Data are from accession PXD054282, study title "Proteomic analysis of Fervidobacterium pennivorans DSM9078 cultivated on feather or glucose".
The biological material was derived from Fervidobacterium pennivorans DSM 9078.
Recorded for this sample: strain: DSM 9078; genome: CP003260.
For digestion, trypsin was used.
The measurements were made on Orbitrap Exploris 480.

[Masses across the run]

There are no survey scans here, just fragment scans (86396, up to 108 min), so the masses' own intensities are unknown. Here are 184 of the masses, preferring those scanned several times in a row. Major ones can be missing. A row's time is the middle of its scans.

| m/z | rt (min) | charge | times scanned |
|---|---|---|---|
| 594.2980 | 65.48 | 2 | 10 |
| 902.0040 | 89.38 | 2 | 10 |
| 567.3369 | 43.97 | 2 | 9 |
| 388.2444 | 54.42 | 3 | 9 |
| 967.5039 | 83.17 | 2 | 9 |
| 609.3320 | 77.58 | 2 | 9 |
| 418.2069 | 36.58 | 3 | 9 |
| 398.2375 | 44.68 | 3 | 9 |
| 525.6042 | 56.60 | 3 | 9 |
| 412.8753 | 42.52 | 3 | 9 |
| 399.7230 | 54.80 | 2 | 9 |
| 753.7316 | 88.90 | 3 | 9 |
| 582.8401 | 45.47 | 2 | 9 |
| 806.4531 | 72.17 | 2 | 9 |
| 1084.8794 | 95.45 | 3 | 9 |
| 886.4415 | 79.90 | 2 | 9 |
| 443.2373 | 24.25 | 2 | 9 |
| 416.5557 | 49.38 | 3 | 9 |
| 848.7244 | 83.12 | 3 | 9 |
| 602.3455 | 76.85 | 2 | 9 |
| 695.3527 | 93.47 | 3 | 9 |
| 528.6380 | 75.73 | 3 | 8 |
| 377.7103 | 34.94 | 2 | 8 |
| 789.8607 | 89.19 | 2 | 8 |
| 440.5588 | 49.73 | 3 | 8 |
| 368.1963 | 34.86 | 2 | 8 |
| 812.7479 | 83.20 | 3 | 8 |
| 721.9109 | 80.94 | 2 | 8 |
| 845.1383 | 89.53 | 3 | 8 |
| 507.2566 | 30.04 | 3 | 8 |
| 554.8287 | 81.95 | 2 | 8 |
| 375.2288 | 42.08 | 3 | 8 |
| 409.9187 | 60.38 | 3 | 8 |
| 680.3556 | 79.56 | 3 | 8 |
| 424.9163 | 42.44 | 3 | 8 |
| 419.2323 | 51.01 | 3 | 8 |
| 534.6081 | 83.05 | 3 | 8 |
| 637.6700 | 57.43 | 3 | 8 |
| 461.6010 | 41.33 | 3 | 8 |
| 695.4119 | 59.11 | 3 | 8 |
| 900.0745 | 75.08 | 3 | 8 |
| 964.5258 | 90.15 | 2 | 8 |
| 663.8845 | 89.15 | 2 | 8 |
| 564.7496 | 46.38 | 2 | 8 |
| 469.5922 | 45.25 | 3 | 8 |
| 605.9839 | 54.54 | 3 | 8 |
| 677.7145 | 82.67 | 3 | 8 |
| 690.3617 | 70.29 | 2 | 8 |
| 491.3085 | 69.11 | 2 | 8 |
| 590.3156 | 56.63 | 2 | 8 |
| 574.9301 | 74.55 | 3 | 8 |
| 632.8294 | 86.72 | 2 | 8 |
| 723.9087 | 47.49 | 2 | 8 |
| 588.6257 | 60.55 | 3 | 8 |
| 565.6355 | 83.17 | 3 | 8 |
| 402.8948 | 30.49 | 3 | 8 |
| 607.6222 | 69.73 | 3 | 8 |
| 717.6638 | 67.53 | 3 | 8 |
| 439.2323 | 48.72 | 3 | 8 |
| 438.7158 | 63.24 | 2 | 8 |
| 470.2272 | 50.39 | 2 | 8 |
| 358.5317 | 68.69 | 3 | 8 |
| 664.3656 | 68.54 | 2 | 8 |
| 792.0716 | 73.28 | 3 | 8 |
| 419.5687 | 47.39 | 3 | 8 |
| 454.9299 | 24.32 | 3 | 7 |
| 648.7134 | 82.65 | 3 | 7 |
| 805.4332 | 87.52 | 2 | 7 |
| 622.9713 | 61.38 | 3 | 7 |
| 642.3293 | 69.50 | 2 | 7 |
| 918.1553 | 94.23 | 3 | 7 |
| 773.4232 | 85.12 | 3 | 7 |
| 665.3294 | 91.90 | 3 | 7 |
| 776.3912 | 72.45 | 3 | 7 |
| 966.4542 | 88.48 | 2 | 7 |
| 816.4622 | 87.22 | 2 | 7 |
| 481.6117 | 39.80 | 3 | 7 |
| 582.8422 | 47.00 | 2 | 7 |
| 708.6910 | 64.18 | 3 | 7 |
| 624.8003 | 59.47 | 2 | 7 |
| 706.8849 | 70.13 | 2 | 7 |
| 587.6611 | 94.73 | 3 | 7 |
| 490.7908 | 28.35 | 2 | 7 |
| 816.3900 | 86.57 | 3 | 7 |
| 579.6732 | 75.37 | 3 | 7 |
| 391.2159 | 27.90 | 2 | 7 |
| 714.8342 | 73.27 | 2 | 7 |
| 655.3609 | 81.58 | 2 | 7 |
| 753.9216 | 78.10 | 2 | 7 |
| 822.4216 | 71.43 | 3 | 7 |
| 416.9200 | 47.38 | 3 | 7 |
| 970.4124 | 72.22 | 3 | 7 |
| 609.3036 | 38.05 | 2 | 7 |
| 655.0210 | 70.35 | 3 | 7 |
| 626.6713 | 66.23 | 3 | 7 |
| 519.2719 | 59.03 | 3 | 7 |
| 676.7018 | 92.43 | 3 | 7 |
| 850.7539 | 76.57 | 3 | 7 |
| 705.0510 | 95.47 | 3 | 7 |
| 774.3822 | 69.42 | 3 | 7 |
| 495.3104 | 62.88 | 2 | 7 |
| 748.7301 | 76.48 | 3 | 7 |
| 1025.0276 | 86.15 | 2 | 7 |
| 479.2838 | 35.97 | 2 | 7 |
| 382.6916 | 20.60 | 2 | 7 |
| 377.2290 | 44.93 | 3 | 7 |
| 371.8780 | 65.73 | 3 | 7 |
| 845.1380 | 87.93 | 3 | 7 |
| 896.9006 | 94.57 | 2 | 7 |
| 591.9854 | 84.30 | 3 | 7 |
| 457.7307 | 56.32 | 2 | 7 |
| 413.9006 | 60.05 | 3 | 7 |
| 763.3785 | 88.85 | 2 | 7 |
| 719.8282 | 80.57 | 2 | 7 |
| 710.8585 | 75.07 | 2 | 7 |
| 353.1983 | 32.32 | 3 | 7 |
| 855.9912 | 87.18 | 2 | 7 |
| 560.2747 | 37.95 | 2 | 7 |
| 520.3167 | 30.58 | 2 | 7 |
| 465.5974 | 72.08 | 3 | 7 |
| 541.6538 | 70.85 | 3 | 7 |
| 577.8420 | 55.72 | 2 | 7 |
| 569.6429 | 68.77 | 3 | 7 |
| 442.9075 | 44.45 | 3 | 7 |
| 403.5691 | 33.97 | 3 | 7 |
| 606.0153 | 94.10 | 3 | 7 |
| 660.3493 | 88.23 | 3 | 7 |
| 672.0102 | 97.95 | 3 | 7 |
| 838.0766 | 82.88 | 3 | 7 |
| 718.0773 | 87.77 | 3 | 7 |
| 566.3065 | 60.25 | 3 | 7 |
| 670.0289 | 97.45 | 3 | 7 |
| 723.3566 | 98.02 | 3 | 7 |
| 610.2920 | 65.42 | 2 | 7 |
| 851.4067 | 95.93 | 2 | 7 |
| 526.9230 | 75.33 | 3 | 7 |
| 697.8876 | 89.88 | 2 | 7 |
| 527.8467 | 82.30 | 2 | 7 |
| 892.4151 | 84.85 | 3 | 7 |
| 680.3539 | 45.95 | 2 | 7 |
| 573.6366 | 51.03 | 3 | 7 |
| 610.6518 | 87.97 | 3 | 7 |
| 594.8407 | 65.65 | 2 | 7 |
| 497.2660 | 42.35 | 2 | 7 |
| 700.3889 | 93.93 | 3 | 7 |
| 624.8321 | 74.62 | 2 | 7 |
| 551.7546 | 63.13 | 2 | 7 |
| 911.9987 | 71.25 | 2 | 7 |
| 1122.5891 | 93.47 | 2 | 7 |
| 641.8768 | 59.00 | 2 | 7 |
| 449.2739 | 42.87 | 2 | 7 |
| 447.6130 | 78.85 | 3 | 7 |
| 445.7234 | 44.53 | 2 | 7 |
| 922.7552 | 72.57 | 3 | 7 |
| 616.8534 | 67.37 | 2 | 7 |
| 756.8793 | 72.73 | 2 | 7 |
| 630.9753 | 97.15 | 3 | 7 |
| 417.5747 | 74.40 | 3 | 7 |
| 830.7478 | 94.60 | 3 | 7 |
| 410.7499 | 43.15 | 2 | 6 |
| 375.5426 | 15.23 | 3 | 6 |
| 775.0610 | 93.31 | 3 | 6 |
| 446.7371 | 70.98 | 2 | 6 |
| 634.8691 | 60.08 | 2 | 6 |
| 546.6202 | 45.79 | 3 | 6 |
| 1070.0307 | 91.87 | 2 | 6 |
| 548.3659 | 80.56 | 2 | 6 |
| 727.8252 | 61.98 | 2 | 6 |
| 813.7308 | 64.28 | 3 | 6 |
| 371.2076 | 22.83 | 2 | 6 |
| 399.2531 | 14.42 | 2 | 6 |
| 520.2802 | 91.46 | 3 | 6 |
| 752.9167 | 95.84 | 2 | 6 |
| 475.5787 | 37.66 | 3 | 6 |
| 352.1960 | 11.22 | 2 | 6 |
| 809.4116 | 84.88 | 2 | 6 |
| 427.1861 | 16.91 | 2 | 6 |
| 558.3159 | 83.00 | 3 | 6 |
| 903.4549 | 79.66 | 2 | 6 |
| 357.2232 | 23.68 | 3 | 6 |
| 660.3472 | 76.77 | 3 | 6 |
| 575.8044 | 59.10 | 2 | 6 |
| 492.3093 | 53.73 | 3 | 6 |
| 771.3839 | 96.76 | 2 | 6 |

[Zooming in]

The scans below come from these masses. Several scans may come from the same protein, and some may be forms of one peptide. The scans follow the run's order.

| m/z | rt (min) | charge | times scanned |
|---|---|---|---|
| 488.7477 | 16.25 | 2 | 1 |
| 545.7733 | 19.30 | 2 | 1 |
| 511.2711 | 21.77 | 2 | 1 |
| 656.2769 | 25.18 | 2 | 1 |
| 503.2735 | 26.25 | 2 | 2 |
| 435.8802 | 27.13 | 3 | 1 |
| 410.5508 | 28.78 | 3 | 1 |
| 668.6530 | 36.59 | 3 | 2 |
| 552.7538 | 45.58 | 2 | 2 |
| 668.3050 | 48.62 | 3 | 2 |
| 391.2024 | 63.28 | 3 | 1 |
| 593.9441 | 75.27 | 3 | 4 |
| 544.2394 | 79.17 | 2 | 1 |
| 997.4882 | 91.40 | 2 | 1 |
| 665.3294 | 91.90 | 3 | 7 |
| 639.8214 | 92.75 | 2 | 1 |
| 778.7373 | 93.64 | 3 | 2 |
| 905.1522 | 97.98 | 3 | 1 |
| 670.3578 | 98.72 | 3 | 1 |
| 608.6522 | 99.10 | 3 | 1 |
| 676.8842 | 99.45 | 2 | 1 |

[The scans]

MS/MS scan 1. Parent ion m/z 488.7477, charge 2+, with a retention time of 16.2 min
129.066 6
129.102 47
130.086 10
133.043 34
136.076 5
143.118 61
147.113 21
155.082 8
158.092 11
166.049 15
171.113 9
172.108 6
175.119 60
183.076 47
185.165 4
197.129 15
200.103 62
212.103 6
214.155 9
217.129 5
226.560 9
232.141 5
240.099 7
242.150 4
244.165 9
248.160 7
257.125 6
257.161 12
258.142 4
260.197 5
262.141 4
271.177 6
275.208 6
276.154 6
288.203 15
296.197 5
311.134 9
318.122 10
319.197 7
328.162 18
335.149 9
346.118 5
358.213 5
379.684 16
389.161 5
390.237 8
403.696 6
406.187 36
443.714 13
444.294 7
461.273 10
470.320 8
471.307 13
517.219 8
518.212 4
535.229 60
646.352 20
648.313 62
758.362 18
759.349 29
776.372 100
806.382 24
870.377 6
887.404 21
Peak assignments: y1 (147.113), y2 (248.160), y3 (319.197), y4 (390.237), y5 (461.273), y7 (646.352), y8 (806.382), y8 2+ (403.696), b2 (171.113), y1-H2O (129.102), y1-NH3 (130.086), a2 (143.118), imm(C(cam)) (133.043)
Suggested sequence: GIC(+57.02)GQAAATK [near certain]
Source protein: Diguanylate cyclase (GGDEF) domain-containing protein (Ferpe_1152, H9UCK9)

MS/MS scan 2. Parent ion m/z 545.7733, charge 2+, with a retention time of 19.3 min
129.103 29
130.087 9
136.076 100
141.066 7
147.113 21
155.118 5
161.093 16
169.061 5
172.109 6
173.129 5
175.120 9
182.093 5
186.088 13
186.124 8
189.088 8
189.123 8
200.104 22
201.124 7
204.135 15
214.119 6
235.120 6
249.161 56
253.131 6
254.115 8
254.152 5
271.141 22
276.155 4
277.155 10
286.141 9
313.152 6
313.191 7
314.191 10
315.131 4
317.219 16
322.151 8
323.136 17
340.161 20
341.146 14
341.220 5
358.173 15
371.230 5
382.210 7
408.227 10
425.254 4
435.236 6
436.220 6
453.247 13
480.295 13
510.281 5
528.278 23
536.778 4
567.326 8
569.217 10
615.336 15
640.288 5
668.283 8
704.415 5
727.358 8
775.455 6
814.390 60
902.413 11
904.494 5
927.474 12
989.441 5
Peak assignments: y1 (147.113), y4 (480.295), y5 (567.326), y6 (727.358), y7 (814.390), y8 (927.474), b2 (277.155), y1-H2O (129.103), y1-NH3 (130.087), a2 (249.161), SPH internal (322.151), imm(Y) (136.076)
Suggested sequence: YLSC(+57.02)SPHVK [near certain]
Source protein: Diguanylate cyclase (GGDEF) domain-containing protein (Ferpe_1152, H9UCK9)

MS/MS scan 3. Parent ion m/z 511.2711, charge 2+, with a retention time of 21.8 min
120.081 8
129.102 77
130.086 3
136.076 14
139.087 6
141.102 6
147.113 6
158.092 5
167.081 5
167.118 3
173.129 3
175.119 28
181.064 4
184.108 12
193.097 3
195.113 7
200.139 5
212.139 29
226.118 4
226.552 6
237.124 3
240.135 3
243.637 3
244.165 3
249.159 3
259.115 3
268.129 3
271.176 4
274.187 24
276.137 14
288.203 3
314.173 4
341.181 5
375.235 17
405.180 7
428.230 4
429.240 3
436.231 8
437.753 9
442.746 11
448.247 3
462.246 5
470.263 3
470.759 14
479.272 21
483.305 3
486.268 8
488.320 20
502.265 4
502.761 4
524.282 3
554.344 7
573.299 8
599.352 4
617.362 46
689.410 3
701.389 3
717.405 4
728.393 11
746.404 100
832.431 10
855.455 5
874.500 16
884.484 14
Peak assignments: y1 (175.119), y2 (288.203), y3 (375.235), y4 (488.320), y5 (617.362), y6 (746.404), y7 (874.500), y7 2+ (437.753), b2 (276.137), b3 (405.180), y1-NH3 (158.092), y2-NH3 (271.176), y5-H2O (599.352), y6-H2O (728.393), y7-NH3 2+ (429.240), b2-CH4SO (212.139), b3-CH4SO (341.181), precursor-CH4SO 2+ (479.272), precursor-H2O 2+ (502.265), precursor-NH3 2+ (502.761)
Suggested sequence: M(+15.99)KEELSIR [near certain]
Source protein: Diguanylate cyclase (GGDEF) domain-containing protein (Ferpe_1152, H9UCK9)

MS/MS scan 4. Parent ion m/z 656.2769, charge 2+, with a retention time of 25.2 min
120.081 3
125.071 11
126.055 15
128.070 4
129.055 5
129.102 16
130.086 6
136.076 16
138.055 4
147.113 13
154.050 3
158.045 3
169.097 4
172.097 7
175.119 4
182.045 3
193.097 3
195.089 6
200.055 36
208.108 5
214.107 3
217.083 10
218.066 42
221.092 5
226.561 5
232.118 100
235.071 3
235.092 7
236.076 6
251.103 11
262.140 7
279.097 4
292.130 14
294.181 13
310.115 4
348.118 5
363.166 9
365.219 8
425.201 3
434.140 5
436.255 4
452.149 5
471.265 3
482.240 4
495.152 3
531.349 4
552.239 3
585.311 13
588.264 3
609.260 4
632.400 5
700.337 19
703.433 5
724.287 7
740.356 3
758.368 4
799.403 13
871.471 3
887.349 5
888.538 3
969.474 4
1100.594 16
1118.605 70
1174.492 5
Peak assignments: y1 (147.113), y2 (262.140), y3 (425.201), y4 (588.264), y10 (1174.492), b2 (195.089), b3 (310.115), b5 (552.239), b6 (609.260), b7 (724.287), b8 (887.349), y1-H2O (129.102), y1-NH3 (130.086), imm(Y) (136.076)
Suggested sequence: HGDLEGDYYDK [very likely]
Source protein: Diguanylate cyclase (GGDEF) domain-containing protein (Ferpe_1152, H9UCK9)
Looks chimeric with: DYSM(+15.99)VDGGPAQR/2 at m/z 656.29, with y1 (175.119), b2 (279.097), y4 (471.265), y6 (585.311), y7 (700.337), y8 (799.403)

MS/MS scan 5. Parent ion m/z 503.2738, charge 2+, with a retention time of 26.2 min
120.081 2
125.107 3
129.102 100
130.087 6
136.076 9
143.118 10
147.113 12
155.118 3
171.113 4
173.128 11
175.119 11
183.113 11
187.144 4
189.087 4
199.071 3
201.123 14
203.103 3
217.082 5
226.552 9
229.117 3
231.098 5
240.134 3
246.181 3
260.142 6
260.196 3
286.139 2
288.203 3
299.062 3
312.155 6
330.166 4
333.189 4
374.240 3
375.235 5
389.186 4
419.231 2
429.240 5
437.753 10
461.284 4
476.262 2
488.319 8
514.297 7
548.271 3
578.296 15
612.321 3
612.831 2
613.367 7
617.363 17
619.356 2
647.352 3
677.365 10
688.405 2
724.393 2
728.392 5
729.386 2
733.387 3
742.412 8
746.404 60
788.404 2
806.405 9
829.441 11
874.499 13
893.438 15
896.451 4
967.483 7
Compared with scan 3, the neutral mass is about 15.99 Da lighter. Recurring here: scan 3's y1, y2, y3, y4, y5, y6, y7 and y7 2+. Moved by the same mass: that scan's b2 to 260.142, b3 to 389.186.
Peak assignments: y1 (175.119), y2 (288.203), y3 (375.235), y4 (488.319), y5 (617.363), y6 (746.404), y7 (874.499), y7 2+ (437.753), b2 (260.142), b3 (389.186), y6-H2O (728.392), y7-NH3 2+ (429.240)
Suggested sequence: MKEELSIR [near certain]
Source protein: Diguanylate cyclase (GGDEF) domain-containing protein (Ferpe_1152, H9UCK9)
Looks chimeric with: LSEVGM(+15.99)NLK/2 at m/z 503.77, with y1 (147.113), b2 (201.123), y2 (260.196), b3 (330.166), y3 (374.240), y5 (578.296), y6 (677.365), y7 (806.405), y8 (893.438)

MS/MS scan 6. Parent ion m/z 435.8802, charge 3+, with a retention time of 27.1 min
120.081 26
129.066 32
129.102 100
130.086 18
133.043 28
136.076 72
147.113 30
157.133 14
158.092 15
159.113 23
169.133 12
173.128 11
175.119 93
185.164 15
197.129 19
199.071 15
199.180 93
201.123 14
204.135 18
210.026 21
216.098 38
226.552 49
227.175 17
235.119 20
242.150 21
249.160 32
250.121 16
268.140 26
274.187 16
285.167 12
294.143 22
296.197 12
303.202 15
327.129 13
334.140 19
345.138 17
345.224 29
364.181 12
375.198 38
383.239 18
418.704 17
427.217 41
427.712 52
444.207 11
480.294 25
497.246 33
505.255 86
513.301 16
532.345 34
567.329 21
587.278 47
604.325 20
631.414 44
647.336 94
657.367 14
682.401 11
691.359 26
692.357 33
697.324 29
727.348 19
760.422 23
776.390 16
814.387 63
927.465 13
Against scan 2, this peptide measures about 215.09 Da heavier. Recurring here: scan 2's y1, y4, y5, y6, y7 and y8.
Peak assignments: y1 (147.113), y3 (383.239), y4 (480.294), y5 (567.329), y6 (727.348), y6 2+ (364.181), y7 (814.387), y8 (927.465), b2 (216.098), y1-H2O (129.102), y1-NH3 (130.086), b2-NH3 (199.071), imm(C(cam)) (133.043), imm(Y) (136.076)
Suggested sequence: TNYLSC(+57.02)SPHVK [near certain]
Source protein: Diguanylate cyclase (GGDEF) domain-containing protein (Ferpe_1152, H9UCK9)

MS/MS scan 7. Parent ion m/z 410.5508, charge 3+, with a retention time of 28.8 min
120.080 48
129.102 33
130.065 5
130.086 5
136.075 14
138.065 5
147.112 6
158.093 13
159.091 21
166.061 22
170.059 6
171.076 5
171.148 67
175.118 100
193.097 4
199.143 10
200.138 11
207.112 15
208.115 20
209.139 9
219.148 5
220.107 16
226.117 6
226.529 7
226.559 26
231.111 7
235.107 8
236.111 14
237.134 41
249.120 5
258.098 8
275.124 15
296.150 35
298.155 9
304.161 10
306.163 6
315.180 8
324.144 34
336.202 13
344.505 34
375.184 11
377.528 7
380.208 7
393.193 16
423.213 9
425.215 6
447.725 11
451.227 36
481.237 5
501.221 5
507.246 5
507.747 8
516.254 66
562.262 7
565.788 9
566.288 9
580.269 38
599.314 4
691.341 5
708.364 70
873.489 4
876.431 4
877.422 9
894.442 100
Peak assignments: y1 (175.118), y2 (304.161), y3 (451.227), y3 2+ (226.117), y4 (580.269), y5 (708.364), y6 (894.442), y6 2+ (447.725), y7 2+ (516.254), y7 3+ (344.505), y8 2+ (565.788), y8 3+ (377.528), b2 (199.143), b3 (336.202), y1-NH3 (158.093), y4-H2O (562.262), y5-NH3 (691.341), y6-H2O (876.431), y6-NH3 (877.422), y7-H2O 2+ (507.246), a2 (171.148), VH-CO internal (209.139), VH internal (237.134), HW-CO internal (296.150), WK internal (315.180), HW internal (324.144), VHW internal (423.213), imm(F) (120.080), imm(W) (159.091), y8 2+ iso1 (566.288)
Suggested sequence: VVHWKEFER [near certain]
Source protein: Diguanylate cyclase (GGDEF) domain-containing protein (Ferpe_1152, H9UCK9)

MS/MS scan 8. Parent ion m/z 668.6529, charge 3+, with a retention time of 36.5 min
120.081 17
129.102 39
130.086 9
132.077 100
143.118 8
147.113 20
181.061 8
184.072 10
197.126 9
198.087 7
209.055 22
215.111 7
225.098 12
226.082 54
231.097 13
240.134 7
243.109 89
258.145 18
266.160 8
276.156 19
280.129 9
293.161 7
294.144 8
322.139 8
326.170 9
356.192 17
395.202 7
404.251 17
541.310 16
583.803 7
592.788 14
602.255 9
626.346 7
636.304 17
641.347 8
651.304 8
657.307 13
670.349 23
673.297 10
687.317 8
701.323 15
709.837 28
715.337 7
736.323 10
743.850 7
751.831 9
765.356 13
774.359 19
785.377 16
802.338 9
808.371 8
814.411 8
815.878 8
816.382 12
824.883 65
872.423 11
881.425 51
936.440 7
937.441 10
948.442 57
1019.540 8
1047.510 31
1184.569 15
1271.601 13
Peak assignments: y1 (147.113), y2 (276.156), y3 (404.251), y4 (541.310), y5 (670.349), y6 (785.377), y7 (948.442), y8 (1047.510), y9 (1184.569), y9 2+ (592.788), y10 (1271.601), y10 2+ (636.304), y11 2+ (709.837), y12 2+ (774.359), y13 2+ (824.883), y14 2+ (881.425), b2 (243.109), b3 (356.192), y1-H2O (129.102), y1-NH3 (130.086), y2-H2O (258.145), y11-NH3 2+ (701.323), y12-H2O 2+ (765.356), y13-H2O 2+ (815.878), y14-H2O 2+ (872.423), b2-H2O (225.098), b2-NH3 (226.082), b6-H2O (715.337), a2 (215.111), TE internal (231.097), HK internal (266.160), EHK internal (395.202), imm(F) (120.081), y13-H2O 2+ iso1 (816.382)
Suggested sequence: NQLTEFSHVYDEHKEK [near certain]
Source protein: Diguanylate cyclase (GGDEF) domain-containing protein (Ferpe_1152, H9UCK9)

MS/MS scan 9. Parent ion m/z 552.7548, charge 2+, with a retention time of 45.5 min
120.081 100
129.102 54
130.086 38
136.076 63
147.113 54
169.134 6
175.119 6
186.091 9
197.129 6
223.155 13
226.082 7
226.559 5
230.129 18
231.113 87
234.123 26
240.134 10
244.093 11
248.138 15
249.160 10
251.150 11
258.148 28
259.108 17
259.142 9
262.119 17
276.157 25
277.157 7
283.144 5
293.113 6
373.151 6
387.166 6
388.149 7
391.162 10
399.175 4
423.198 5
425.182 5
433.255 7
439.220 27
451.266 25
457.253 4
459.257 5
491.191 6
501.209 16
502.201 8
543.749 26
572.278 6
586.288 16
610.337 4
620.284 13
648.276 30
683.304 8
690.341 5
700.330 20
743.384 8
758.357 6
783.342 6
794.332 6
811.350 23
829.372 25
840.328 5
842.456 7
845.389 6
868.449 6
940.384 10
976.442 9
Peak assignments: y1 (147.113), y2 (276.157), y3 (439.220), y4 (586.288), y5 (700.330), y6 (829.372), y7 (976.442), y1-H2O (129.102), y1-NH3 (130.086), y2-H2O (258.148), y5-NH3 (683.304), b2-NH3 (259.108), b3-H2O (387.166), b3-NH3 (388.149), b4-H2O (501.209), b5-H2O (648.276), b6-H2O (811.350), b7-H2O (940.384), a2 (248.138), precursor-H2O 2+ (543.749), EN-H2O internal (226.082), NF-CO internal (234.123), EN internal (244.093), NF internal (262.119), YE internal (293.113), FEN-H2O internal (373.151), FEN internal (391.162), NFY internal (425.182), imm(F) (120.081), imm(Y) (136.076)
Suggested sequence: QFENFYEK [near certain]
Source protein: Diguanylate cyclase (GGDEF) domain-containing protein (Ferpe_1152, H9UCK9)

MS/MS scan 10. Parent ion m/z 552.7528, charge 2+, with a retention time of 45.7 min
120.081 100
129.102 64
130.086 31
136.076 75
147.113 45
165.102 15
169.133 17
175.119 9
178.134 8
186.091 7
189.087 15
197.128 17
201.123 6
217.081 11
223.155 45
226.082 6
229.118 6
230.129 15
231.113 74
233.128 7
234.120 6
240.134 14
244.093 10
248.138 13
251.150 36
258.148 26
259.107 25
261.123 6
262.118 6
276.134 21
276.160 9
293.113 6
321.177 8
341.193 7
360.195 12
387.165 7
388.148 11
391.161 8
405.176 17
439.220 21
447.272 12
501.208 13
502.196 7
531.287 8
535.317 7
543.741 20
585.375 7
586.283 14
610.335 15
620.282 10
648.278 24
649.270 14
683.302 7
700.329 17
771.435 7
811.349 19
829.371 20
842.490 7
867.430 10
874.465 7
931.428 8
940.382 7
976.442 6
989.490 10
Same precursor as scan 9 and at about the same time. Recurring here: that scan's y1, y3, y4, y5, y6 and y7.
Peak assignments: y1 (147.113), y3 (439.220), y4 (586.283), y5 (700.329), y6 (829.371), y7 (976.442), b2 (276.134), b3 (405.176), y1-H2O (129.102), y1-NH3 (130.086), y2-H2O (258.148), y5-NH3 (683.302), b2-NH3 (259.107), b3-H2O (387.165), b3-NH3 (388.148), b4-H2O (501.208), b4-NH3 (502.196), b5-H2O (648.278), b7-H2O (940.382), a2 (248.138), precursor-H2O 2+ (543.741), EN-H2O internal (226.082), EN internal (244.093), NF internal (262.118), YE internal (293.113), FEN internal (391.161), imm(F) (120.081), imm(Y) (136.076)
Suggested sequence: QFENFYEK [near certain]
Source protein: Diguanylate cyclase (GGDEF) domain-containing protein (Ferpe_1152, H9UCK9)
Looks chimeric with: HIPVYITENM(+15.99)VGHK/3 at m/z 551.95, with b2 (251.150), y3 (341.193), b4 (447.272), b5 (610.335), y8 (931.428)

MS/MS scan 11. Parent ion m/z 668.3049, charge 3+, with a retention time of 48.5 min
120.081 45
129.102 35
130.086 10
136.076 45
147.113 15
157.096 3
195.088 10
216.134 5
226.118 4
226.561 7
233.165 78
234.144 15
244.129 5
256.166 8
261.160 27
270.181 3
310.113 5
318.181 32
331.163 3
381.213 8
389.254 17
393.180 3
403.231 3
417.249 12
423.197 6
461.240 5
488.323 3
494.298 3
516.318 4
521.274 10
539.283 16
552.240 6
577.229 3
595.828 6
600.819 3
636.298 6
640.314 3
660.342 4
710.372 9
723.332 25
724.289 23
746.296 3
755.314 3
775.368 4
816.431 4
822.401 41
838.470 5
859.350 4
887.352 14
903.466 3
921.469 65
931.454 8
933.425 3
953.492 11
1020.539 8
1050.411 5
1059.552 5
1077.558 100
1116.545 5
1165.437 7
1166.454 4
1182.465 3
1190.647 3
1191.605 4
Compared with scan 4, the neutral mass is about 691.35 Da heavier. Shared peaks include that scan's b2, b3, b5, b7, b8 and y1. Moved by the same mass: that scan's y2 to 953.492 (y8 here), y3 to 1116.545 (y9 here).
Peak assignments: y1 (147.113), y2 (234.144), y3 (381.213), y4 (494.298), y6 (710.372), y7 (838.470), y8 (953.492), y9 (1116.545), y10 2+ (640.314), y16 2+ (933.425), b2 (195.088), b3 (310.113), b4 (423.197), b5 (552.240), b7 (724.289), b8 (887.352), b9 (1050.411), b10 (1165.437), b13 2+ (755.314), y1-H2O (129.102), y1-NH3 (130.086), y2-H2O (216.134), b13-H2O 2+ (746.296), DKS internal (331.163), imm(F) (120.081), imm(Y) (136.076)
Suggested sequence: HGDLEGDYYDKSEIFSK [near certain]
Source protein: Diguanylate cyclase (GGDEF) domain-containing protein (Ferpe_1152, H9UCK9)

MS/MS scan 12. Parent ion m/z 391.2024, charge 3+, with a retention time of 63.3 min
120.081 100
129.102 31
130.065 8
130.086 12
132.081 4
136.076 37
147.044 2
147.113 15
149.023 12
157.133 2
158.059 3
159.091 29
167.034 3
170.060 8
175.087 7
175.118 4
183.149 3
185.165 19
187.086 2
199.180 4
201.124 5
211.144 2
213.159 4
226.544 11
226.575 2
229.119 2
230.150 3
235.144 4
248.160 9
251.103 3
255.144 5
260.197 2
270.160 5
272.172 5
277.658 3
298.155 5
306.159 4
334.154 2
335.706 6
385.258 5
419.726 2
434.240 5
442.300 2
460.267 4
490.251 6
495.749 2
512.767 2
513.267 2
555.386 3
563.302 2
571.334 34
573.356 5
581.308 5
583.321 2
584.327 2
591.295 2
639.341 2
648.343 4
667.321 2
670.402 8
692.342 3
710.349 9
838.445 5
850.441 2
Peak assignments: y1 (147.113), y2 (248.160), y3 (434.240), y4 (581.308), y5 (710.349), y6 (838.445), y6 2+ (419.726), y7 2+ (512.767), b2 (334.154), b4 (591.295), y1-H2O (129.102), y1-NH3 (130.086), y2-H2O (230.150), y4-H2O (563.302), y5-H2O (692.342), a2 (306.159), imm(F) (120.081), imm(W) (159.091), y7 2+ iso1 (513.267)
Suggested sequence: FWKEFWTK [near certain]
Source protein: Diguanylate cyclase (GGDEF) domain-containing protein (Ferpe_1152, H9UCK9)

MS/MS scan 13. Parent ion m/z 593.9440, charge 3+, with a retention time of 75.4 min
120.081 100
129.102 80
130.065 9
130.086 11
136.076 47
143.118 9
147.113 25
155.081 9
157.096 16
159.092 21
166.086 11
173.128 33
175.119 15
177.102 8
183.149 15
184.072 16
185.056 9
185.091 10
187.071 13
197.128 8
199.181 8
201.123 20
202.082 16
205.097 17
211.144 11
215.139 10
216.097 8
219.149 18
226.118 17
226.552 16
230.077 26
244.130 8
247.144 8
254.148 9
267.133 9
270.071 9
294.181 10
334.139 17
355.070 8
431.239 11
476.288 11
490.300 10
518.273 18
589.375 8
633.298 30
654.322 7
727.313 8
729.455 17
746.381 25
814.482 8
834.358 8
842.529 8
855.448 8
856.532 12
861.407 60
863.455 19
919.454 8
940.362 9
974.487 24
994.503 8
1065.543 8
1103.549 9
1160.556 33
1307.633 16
Peak assignments: y1 (147.113), y2 (294.181), y3 (431.239), y4 (518.273), y5 (633.298), y6 (746.381), y7 (861.407), y8 (974.487), y9 (1103.549), y10 (1160.556), y11 (1307.633), y11 2+ (654.322), b2 (230.077), y1-H2O (129.102), y1-NH3 (130.086), b3-NH3 (270.071), a2 (202.082), GSV-H2O internal (226.118), GSV internal (244.130), FGE internal (334.139), imm(F) (120.081)
Suggested sequence: NDGSVFGEIDIDSHFK [near certain]
Source protein: Diguanylate cyclase (GGDEF) domain-containing protein (Ferpe_1152, H9UCK9)

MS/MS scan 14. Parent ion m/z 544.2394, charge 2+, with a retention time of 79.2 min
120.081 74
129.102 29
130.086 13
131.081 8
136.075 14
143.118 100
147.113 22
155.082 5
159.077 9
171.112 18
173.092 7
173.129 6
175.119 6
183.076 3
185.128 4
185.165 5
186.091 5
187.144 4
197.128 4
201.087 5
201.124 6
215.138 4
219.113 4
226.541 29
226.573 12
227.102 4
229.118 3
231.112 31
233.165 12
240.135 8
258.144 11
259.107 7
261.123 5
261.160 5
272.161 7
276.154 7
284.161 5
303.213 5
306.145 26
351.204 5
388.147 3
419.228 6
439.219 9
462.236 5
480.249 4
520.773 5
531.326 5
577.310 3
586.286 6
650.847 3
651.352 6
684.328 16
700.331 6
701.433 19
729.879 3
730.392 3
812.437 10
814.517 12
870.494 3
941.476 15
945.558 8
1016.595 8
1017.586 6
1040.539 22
Against scan 10, the neutral mass is about 17.03 Da lighter. Recurring here: scan 10's y1, y3, y4 and y5. Shifted by that mass: scan 10's b2 to 259.107, b3 to 388.147.
Peak assignments: y1 (147.113), y2 (276.154), y3 (439.219), y4 (586.286), y5 (700.331), b2 (259.107), b3 (388.147), y1-H2O (129.102), y1-NH3 (130.086), y2-H2O (258.144), a2 (231.112), imm(F) (120.081), imm(Y) (136.075)
Suggested sequence: (-17.03)-QFENFYEK [near certain]
Source protein: Diguanylate cyclase (GGDEF) domain-containing protein (Ferpe_1152, H9UCK9)
Looks chimeric with: EAITSLAMLGIVEKR/3 at m/z 544.31, with y1 (175.119), b2 (201.087), y2 (303.213), y4 (531.326), y6 (701.433), y7 (814.517), y8 (945.558), y9 (1016.595)

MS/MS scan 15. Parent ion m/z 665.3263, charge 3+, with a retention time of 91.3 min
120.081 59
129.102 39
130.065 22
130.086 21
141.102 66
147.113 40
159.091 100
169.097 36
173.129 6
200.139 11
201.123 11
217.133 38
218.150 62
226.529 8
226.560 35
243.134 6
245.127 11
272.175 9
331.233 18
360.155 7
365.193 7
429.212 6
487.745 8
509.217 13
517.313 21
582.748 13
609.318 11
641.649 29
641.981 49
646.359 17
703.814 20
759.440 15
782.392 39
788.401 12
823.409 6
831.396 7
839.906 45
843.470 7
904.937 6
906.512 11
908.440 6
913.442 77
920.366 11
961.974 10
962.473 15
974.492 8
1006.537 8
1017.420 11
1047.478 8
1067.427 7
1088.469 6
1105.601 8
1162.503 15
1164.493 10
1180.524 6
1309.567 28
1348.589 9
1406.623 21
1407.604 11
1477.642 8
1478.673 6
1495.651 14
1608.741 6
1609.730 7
Peak assignments: y1 (147.113), y2 (218.150), y3 (331.233), y4 (517.313), y5 (646.359), y6 (759.440), y7 (906.512), y12 2+ (782.392), y13 2+ (839.906), y14 2+ (913.442), y15 2+ (961.974), y15 3+ (641.649), b2 (169.097), b9 (1088.469), y1-H2O (129.102), y1-NH3 (130.086), y2-H2O (200.139), y2-NH3 (201.123), y13-NH3 2+ (831.396), y14-NH3 2+ (904.937), a2 (141.102), PF-CO internal (217.133), LE internal (243.134), PF internal (245.127), PFD internal (360.155), LEW internal (429.212), imm(F) (120.081), imm(W) (159.091), y15 3+ iso1 (641.981), y15 2+ iso1 (962.473)
Suggested sequence: APFDERDQEFLEWIAK [near certain]
Source protein: Diguanylate cyclase (GGDEF) domain-containing protein (Ferpe_1152, H9UCK9)

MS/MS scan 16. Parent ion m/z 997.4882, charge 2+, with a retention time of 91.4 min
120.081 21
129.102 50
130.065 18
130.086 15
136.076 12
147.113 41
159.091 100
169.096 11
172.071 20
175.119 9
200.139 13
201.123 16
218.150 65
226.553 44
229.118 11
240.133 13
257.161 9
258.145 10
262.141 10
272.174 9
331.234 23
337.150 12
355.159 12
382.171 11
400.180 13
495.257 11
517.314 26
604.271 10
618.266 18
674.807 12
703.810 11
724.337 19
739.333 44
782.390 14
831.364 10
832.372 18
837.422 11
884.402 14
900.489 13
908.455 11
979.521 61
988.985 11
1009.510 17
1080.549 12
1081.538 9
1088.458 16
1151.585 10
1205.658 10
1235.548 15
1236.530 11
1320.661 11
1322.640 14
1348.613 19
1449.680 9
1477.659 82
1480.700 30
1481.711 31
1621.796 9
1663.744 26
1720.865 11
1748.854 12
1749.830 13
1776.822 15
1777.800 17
The same neutral mass as scan 15, in a different charge state and at about the same time. The peaks in common include scan 15's b2, b9, y1, y2, y3, y4 and y12 2+.
Peak assignments: y1 (147.113), y2 (218.150), y3 (331.234), y4 (517.314), y12 2+ (782.390), b2 (169.096), b7 (831.364), b9 (1088.458), b10 2+ (618.266), b11 (1348.613), b11 2+ (674.807), b12 (1477.659), b12 2+ (739.333), b13 (1663.744), b13 2+ (832.372), b14 (1776.822), y1-H2O (129.102), y1-NH3 (130.086), y2-H2O (200.139), y2-NH3 (201.123), imm(F) (120.081), imm(W) (159.091)
Suggested sequence: APFDERDQEFLEWIAK [near certain]
Source protein: Diguanylate cyclase (GGDEF) domain-containing protein (Ferpe_1152, H9UCK9)

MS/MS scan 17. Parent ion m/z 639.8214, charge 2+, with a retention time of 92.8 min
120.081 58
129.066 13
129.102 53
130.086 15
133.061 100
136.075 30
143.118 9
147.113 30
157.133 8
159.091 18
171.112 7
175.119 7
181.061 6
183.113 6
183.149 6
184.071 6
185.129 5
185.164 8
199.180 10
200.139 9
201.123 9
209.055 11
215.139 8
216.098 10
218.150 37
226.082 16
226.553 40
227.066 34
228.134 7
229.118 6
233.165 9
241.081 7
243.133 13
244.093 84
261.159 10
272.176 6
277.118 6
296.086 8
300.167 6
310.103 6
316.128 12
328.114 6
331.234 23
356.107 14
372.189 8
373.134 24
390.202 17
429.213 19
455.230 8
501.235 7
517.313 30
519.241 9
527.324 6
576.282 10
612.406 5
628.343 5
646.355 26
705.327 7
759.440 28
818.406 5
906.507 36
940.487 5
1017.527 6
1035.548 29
Relative to scan 15, the neutral mass is about 715.33 Da lighter. Shared peaks include scan 15's y1, y2, y3, y4, y5, y6 and y7. Moved by the same mass: scan 15's b9 to 373.134 (b3 here).
Peak assignments: y1 (147.113), y2 (218.150), y3 (331.234), y4 (517.313), y5 (646.355), y6 (759.440), y7 (906.507), y8 (1035.548), b2 (244.093), b3 (373.134), y1-H2O (129.102), y1-NH3 (130.086), y2-H2O (200.139), y2-NH3 (201.123), y5-H2O (628.343), b2-H2O (226.082), b2-NH3 (227.066), b3-NH3 (356.107), a2 (216.098), IA-CO internal (157.133), IA internal (185.129), LE-CO internal (215.139), FL-CO internal (233.165), LE internal (243.133), FL internal (261.159), EF internal (277.118), EW internal (316.128), EFL-H2O internal (372.189), EFL internal (390.202), LEW internal (429.213), EFLE internal (519.241), FLEW internal (576.282), imm(F) (120.081), imm(W) (159.091)
Suggested sequence: DQEFLEWIAK [near certain]
Source protein: Diguanylate cyclase (GGDEF) domain-containing protein (Ferpe_1152, H9UCK9)

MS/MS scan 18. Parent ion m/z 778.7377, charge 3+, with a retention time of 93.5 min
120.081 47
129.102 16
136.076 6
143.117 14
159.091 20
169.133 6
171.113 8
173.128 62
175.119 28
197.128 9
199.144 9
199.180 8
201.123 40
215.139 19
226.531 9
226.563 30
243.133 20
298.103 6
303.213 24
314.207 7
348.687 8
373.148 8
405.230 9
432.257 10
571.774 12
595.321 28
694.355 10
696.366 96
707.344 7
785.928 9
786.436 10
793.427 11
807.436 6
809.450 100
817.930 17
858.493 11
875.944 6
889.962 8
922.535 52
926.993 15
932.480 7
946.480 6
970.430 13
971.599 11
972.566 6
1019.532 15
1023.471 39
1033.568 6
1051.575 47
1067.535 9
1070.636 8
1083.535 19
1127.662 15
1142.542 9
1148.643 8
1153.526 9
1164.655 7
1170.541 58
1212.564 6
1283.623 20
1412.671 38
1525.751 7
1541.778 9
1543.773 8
Peak assignments: y1 (175.119), y2 (303.213), y3 (432.257), y4 (595.321), y5 (696.366), y5 2+ (348.687), y6 (809.450), y6 2+ (405.230), y7 (922.535), y8 (1051.575), y9 (1164.655), y12 (1541.778), y15 2+ (946.480), y17 2+ (1067.535), b2 (201.123), b3 (314.207), b6 (694.355), b9 (1023.471), b10 (1170.541), b11 (1283.623), b12 (1412.671), b13 (1525.751), y8-H2O (1033.568), a2 (173.128), a10 (1142.542), LT-H2O internal (197.128), LT internal (215.139), IE internal (243.133), imm(F) (120.081), imm(Y) (136.076)
Suggested sequence: SLIENHVDDFLEILTYEKR [near certain]
Source protein: Diguanylate cyclase (GGDEF) domain-containing protein (Ferpe_1152, H9UCK9)

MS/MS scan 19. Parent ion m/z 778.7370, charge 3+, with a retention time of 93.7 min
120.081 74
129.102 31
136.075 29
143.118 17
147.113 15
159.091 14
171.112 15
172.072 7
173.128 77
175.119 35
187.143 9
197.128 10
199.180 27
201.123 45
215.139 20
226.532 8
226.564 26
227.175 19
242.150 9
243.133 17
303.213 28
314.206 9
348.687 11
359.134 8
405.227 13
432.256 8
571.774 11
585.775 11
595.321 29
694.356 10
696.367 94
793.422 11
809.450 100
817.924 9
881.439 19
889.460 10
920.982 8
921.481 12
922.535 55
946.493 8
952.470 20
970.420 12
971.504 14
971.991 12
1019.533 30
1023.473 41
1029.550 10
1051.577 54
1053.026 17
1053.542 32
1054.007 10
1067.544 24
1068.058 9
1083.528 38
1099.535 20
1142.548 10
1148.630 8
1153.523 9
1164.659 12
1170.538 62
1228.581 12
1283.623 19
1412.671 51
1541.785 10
The same precursor as scan 18 and at about the same time. The peaks in common include that scan's y5 2+, y6, y6 2+, y7, y8, y9, y12 and y17 2+.
Peak assignments: y1 (175.119), y2 (303.213), y3 (432.256), y4 (595.321), y5 (696.367), y5 2+ (348.687), y6 (809.450), y6 2+ (405.227), y7 (922.535), y8 (1051.577), y9 (1164.659), y12 (1541.785), y14 2+ (889.460), y17 2+ (1067.544), b2 (201.123), b3 (314.206), b6 (694.356), b7 (793.422), b9 (1023.473), b10 (1170.538), b10 2+ (585.775), b11 (1283.623), b12 (1412.671), b10-NH3 (1153.523), a2 (173.128), a10 (1142.548), LT-CO internal (187.143), LT-H2O internal (197.128), LI-CO internal (199.180), LT internal (215.139), LI internal (227.175), IE internal (243.133), imm(F) (120.081), imm(Y) (136.075)
Suggested sequence: SLIENHVDDFLEILTYEKR [near certain]
Source protein: Diguanylate cyclase (GGDEF) domain-containing protein (Ferpe_1152, H9UCK9)

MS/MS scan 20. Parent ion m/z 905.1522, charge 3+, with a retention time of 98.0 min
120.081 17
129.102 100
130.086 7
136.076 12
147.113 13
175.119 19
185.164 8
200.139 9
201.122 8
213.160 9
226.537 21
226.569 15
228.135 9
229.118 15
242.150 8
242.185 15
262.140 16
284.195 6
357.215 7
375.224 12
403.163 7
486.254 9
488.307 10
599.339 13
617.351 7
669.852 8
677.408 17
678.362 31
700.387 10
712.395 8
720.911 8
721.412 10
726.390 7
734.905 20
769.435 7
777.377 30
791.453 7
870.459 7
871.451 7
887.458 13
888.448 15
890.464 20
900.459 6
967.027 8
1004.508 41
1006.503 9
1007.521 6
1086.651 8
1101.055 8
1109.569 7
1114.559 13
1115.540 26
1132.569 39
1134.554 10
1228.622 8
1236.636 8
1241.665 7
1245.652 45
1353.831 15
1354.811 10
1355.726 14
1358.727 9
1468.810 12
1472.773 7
Peak assignments: y1 (147.113), y2 (262.140), y3 (375.224), y4 (488.307), y5 (617.351), y6 (777.377), y7 (890.464), y8 (1004.508), y9 (1132.569), y10 (1245.652), y11 (1358.727), y12 (1472.773), y17 2+ (1007.521), y21 2+ (1236.636), b2 (242.185), b3 (357.215), b4 (486.254), b5 (599.339), b6 (700.387), b11 (1241.665), b12 (1355.726), b12 2+ (678.362), b13 (1468.810), b13 2+ (734.905), b14 2+ (791.453), y1-H2O (129.102), y1-NH3 (130.086), y9-H2O (1114.559), y9-NH3 (1115.540), y10-NH3 (1228.622), b12-NH3 2+ (669.852), b13-NH3 2+ (726.390), NI-CO internal (200.139), LD-CO internal (201.122), NI internal (228.135), LD internal (229.118), LQ internal (242.150), IC(+57.02)E internal (403.163)
Suggested sequence: LKDEITKLDNANILQNIC(+57.02)ELLDK [near certain]
Source protein: Diguanylate cyclase (GGDEF) domain-containing protein (Ferpe_1152, H9UCK9)

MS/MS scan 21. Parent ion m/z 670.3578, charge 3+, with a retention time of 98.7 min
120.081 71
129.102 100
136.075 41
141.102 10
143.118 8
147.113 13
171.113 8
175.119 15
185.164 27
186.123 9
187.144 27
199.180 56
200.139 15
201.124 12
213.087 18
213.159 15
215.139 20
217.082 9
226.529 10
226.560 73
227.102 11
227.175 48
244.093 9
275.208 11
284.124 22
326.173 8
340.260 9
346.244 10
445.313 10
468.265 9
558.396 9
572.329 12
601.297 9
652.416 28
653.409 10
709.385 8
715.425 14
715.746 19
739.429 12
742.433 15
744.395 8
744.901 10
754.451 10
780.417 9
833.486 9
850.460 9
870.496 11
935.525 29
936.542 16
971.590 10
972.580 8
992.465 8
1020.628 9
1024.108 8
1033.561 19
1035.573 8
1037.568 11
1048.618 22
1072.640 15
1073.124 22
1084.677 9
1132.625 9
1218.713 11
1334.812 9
Peak assignments: y1 (175.119), y4 (572.329), y6 (742.433), y7 (870.496), y8 (1033.561), y9 (1132.625), b2 (186.123), imm(F) (120.081), imm(Y) (136.075)
Suggested sequence: GKFSSLADAVYQAVIHFR [very likely]
Source protein: Diguanylate cyclase (GGDEF) domain-containing protein (Ferpe_1152, H9UCK9)

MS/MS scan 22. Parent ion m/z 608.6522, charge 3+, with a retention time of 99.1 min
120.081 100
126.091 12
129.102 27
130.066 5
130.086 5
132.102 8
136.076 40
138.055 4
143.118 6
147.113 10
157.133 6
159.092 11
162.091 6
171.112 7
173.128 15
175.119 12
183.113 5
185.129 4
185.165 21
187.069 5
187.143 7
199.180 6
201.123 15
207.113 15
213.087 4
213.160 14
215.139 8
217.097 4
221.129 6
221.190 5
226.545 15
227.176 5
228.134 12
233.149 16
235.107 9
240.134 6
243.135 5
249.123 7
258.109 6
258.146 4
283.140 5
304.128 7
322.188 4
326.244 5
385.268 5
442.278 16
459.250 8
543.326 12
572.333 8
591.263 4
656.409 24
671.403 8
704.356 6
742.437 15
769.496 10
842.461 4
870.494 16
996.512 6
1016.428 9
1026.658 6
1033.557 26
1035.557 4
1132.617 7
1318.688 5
Against scan 21, this peptide measures about 185.12 Da lighter. Shared peaks include that scan's y1, y4, y6, y7, y8 and y9.
Peak assignments: y1 (175.119), y2 (322.188), y3 (459.250), y4 (572.333), y5 (671.403), y6 (742.437), y7 (870.494), y8 (1033.557), y9 (1132.617), y11 (1318.688), b2 (235.107), b2-H2O (217.097), b3-H2O (304.128), a2 (207.113), AV-CO internal (143.118), LA-CO internal (157.133), AV internal (171.112), SL-CO internal (173.128), SL-H2O internal (183.113), LA internal (185.129), VI-CO internal (185.165), AD internal (187.069), SL internal (201.123), VI internal (213.160), ADA internal (258.109), imm(F) (120.081), imm(Y) (136.076)
Suggested sequence: FSSLADAVYQAVIHFR [near certain]
Source protein: Diguanylate cyclase (GGDEF) domain-containing protein (Ferpe_1152, H9UCK9)

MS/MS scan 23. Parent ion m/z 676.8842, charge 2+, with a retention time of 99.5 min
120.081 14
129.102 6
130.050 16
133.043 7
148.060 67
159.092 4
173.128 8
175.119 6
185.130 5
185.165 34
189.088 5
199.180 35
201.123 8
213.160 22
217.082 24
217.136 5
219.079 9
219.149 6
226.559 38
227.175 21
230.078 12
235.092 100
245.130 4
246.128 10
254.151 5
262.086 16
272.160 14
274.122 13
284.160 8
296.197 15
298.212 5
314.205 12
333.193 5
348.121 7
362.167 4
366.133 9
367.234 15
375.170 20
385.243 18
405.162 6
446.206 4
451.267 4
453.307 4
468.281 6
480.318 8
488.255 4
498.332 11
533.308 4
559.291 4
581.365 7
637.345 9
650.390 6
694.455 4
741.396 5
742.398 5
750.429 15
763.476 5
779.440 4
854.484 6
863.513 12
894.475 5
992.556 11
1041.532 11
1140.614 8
Peak assignments: y2 (333.193), y4 (533.308), y6 (779.440), y7 (894.475), y8 (1041.532), y9 (1140.614), b2 (213.160), y1-H2O (129.102), a2 (185.165), imm(F) (120.081), imm(W) (159.092)
Suggested sequence: VIVFDVFSLWK [very likely]
Source protein: Diguanylate cyclase (GGDEF) domain-containing protein (Ferpe_1152, H9UCK9)
Looks chimeric with: DGGMEIIWYLR/2 at m/z 676.84, with y1 (175.119), b3 (230.078), y3 (451.267), y4 (637.345), y5 (750.429), y6 (863.513), y7 (992.556)

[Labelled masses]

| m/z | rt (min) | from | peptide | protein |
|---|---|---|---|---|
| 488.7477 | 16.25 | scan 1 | GIC(+57.02)GQAAATK | Diguanylate cyclase (GGDEF) domain-containing protein (H9UCK9) |
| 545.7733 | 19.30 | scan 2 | YLSC(+57.02)SPHVK | Diguanylate cyclase (GGDEF) domain-containing protein (H9UCK9) |
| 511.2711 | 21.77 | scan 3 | M(+15.99)KEELSIR | Diguanylate cyclase (GGDEF) domain-containing protein (H9UCK9) |
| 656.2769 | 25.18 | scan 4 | HGDLEGDYYDK | Diguanylate cyclase (GGDEF) domain-containing protein (H9UCK9) |
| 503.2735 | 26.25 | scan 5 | MKEELSIR | Diguanylate cyclase (GGDEF) domain-containing protein (H9UCK9) |
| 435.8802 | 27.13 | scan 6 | TNYLSC(+57.02)SPHVK | Diguanylate cyclase (GGDEF) domain-containing protein (H9UCK9) |
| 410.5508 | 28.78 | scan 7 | VVHWKEFER | Diguanylate cyclase (GGDEF) domain-containing protein (H9UCK9) |
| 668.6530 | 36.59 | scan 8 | NQLTEFSHVYDEHKEK | Diguanylate cyclase (GGDEF) domain-containing protein (H9UCK9) |
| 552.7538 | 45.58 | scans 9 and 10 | QFENFYEK | Diguanylate cyclase (GGDEF) domain-containing protein (H9UCK9) |
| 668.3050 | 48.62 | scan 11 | HGDLEGDYYDKSEIFSK | Diguanylate cyclase (GGDEF) domain-containing protein (H9UCK9) |
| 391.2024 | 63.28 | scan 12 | FWKEFWTK | Diguanylate cyclase (GGDEF) domain-containing protein (H9UCK9) |
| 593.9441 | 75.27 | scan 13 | NDGSVFGEIDIDSHFK | Diguanylate cyclase (GGDEF) domain-containing protein (H9UCK9) |
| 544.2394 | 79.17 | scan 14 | (-17.03)-QFENFYEK | Diguanylate cyclase (GGDEF) domain-containing protein (H9UCK9) |
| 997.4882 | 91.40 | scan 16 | APFDERDQEFLEWIAK | Diguanylate cyclase (GGDEF) domain-containing protein (H9UCK9) |
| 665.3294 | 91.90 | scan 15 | APFDERDQEFLEWIAK | Diguanylate cyclase (GGDEF) domain-containing protein (H9UCK9) |
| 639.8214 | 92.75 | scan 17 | DQEFLEWIAK | Diguanylate cyclase (GGDEF) domain-containing protein (H9UCK9) |
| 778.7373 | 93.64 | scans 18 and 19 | SLIENHVDDFLEILTYEKR | Diguanylate cyclase (GGDEF) domain-containing protein (H9UCK9) |
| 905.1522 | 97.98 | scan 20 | LKDEITKLDNANILQNIC(+57.02)ELLDK | Diguanylate cyclase (GGDEF) domain-containing protein (H9UCK9) |
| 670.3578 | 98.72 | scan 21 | GKFSSLADAVYQAVIHFR | Diguanylate cyclase (GGDEF) domain-containing protein (H9UCK9) |
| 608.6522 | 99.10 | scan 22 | FSSLADAVYQAVIHFR | Diguanylate cyclase (GGDEF) domain-containing protein (H9UCK9) |
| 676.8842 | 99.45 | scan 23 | VIVFDVFSLWK | Diguanylate cyclase (GGDEF) domain-containing protein (H9UCK9) |

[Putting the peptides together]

- Scans 1, 2, 3, 4, 5, 6, 7, 8, 9, 10, 11, 12, 13, 14, 15, 16, 17, 18, 19, 20, 21, 22 and 23: 18 peptides of Diguanylate cyclase (GGDEF) domain-containing protein (Ferpe_1152, H9UCK9). These scans cover residues 3-29, 42-49, 56-79, 117-127, 129-186, 227-236, 248-258, 268-299 and 305-313 of its 773 residues.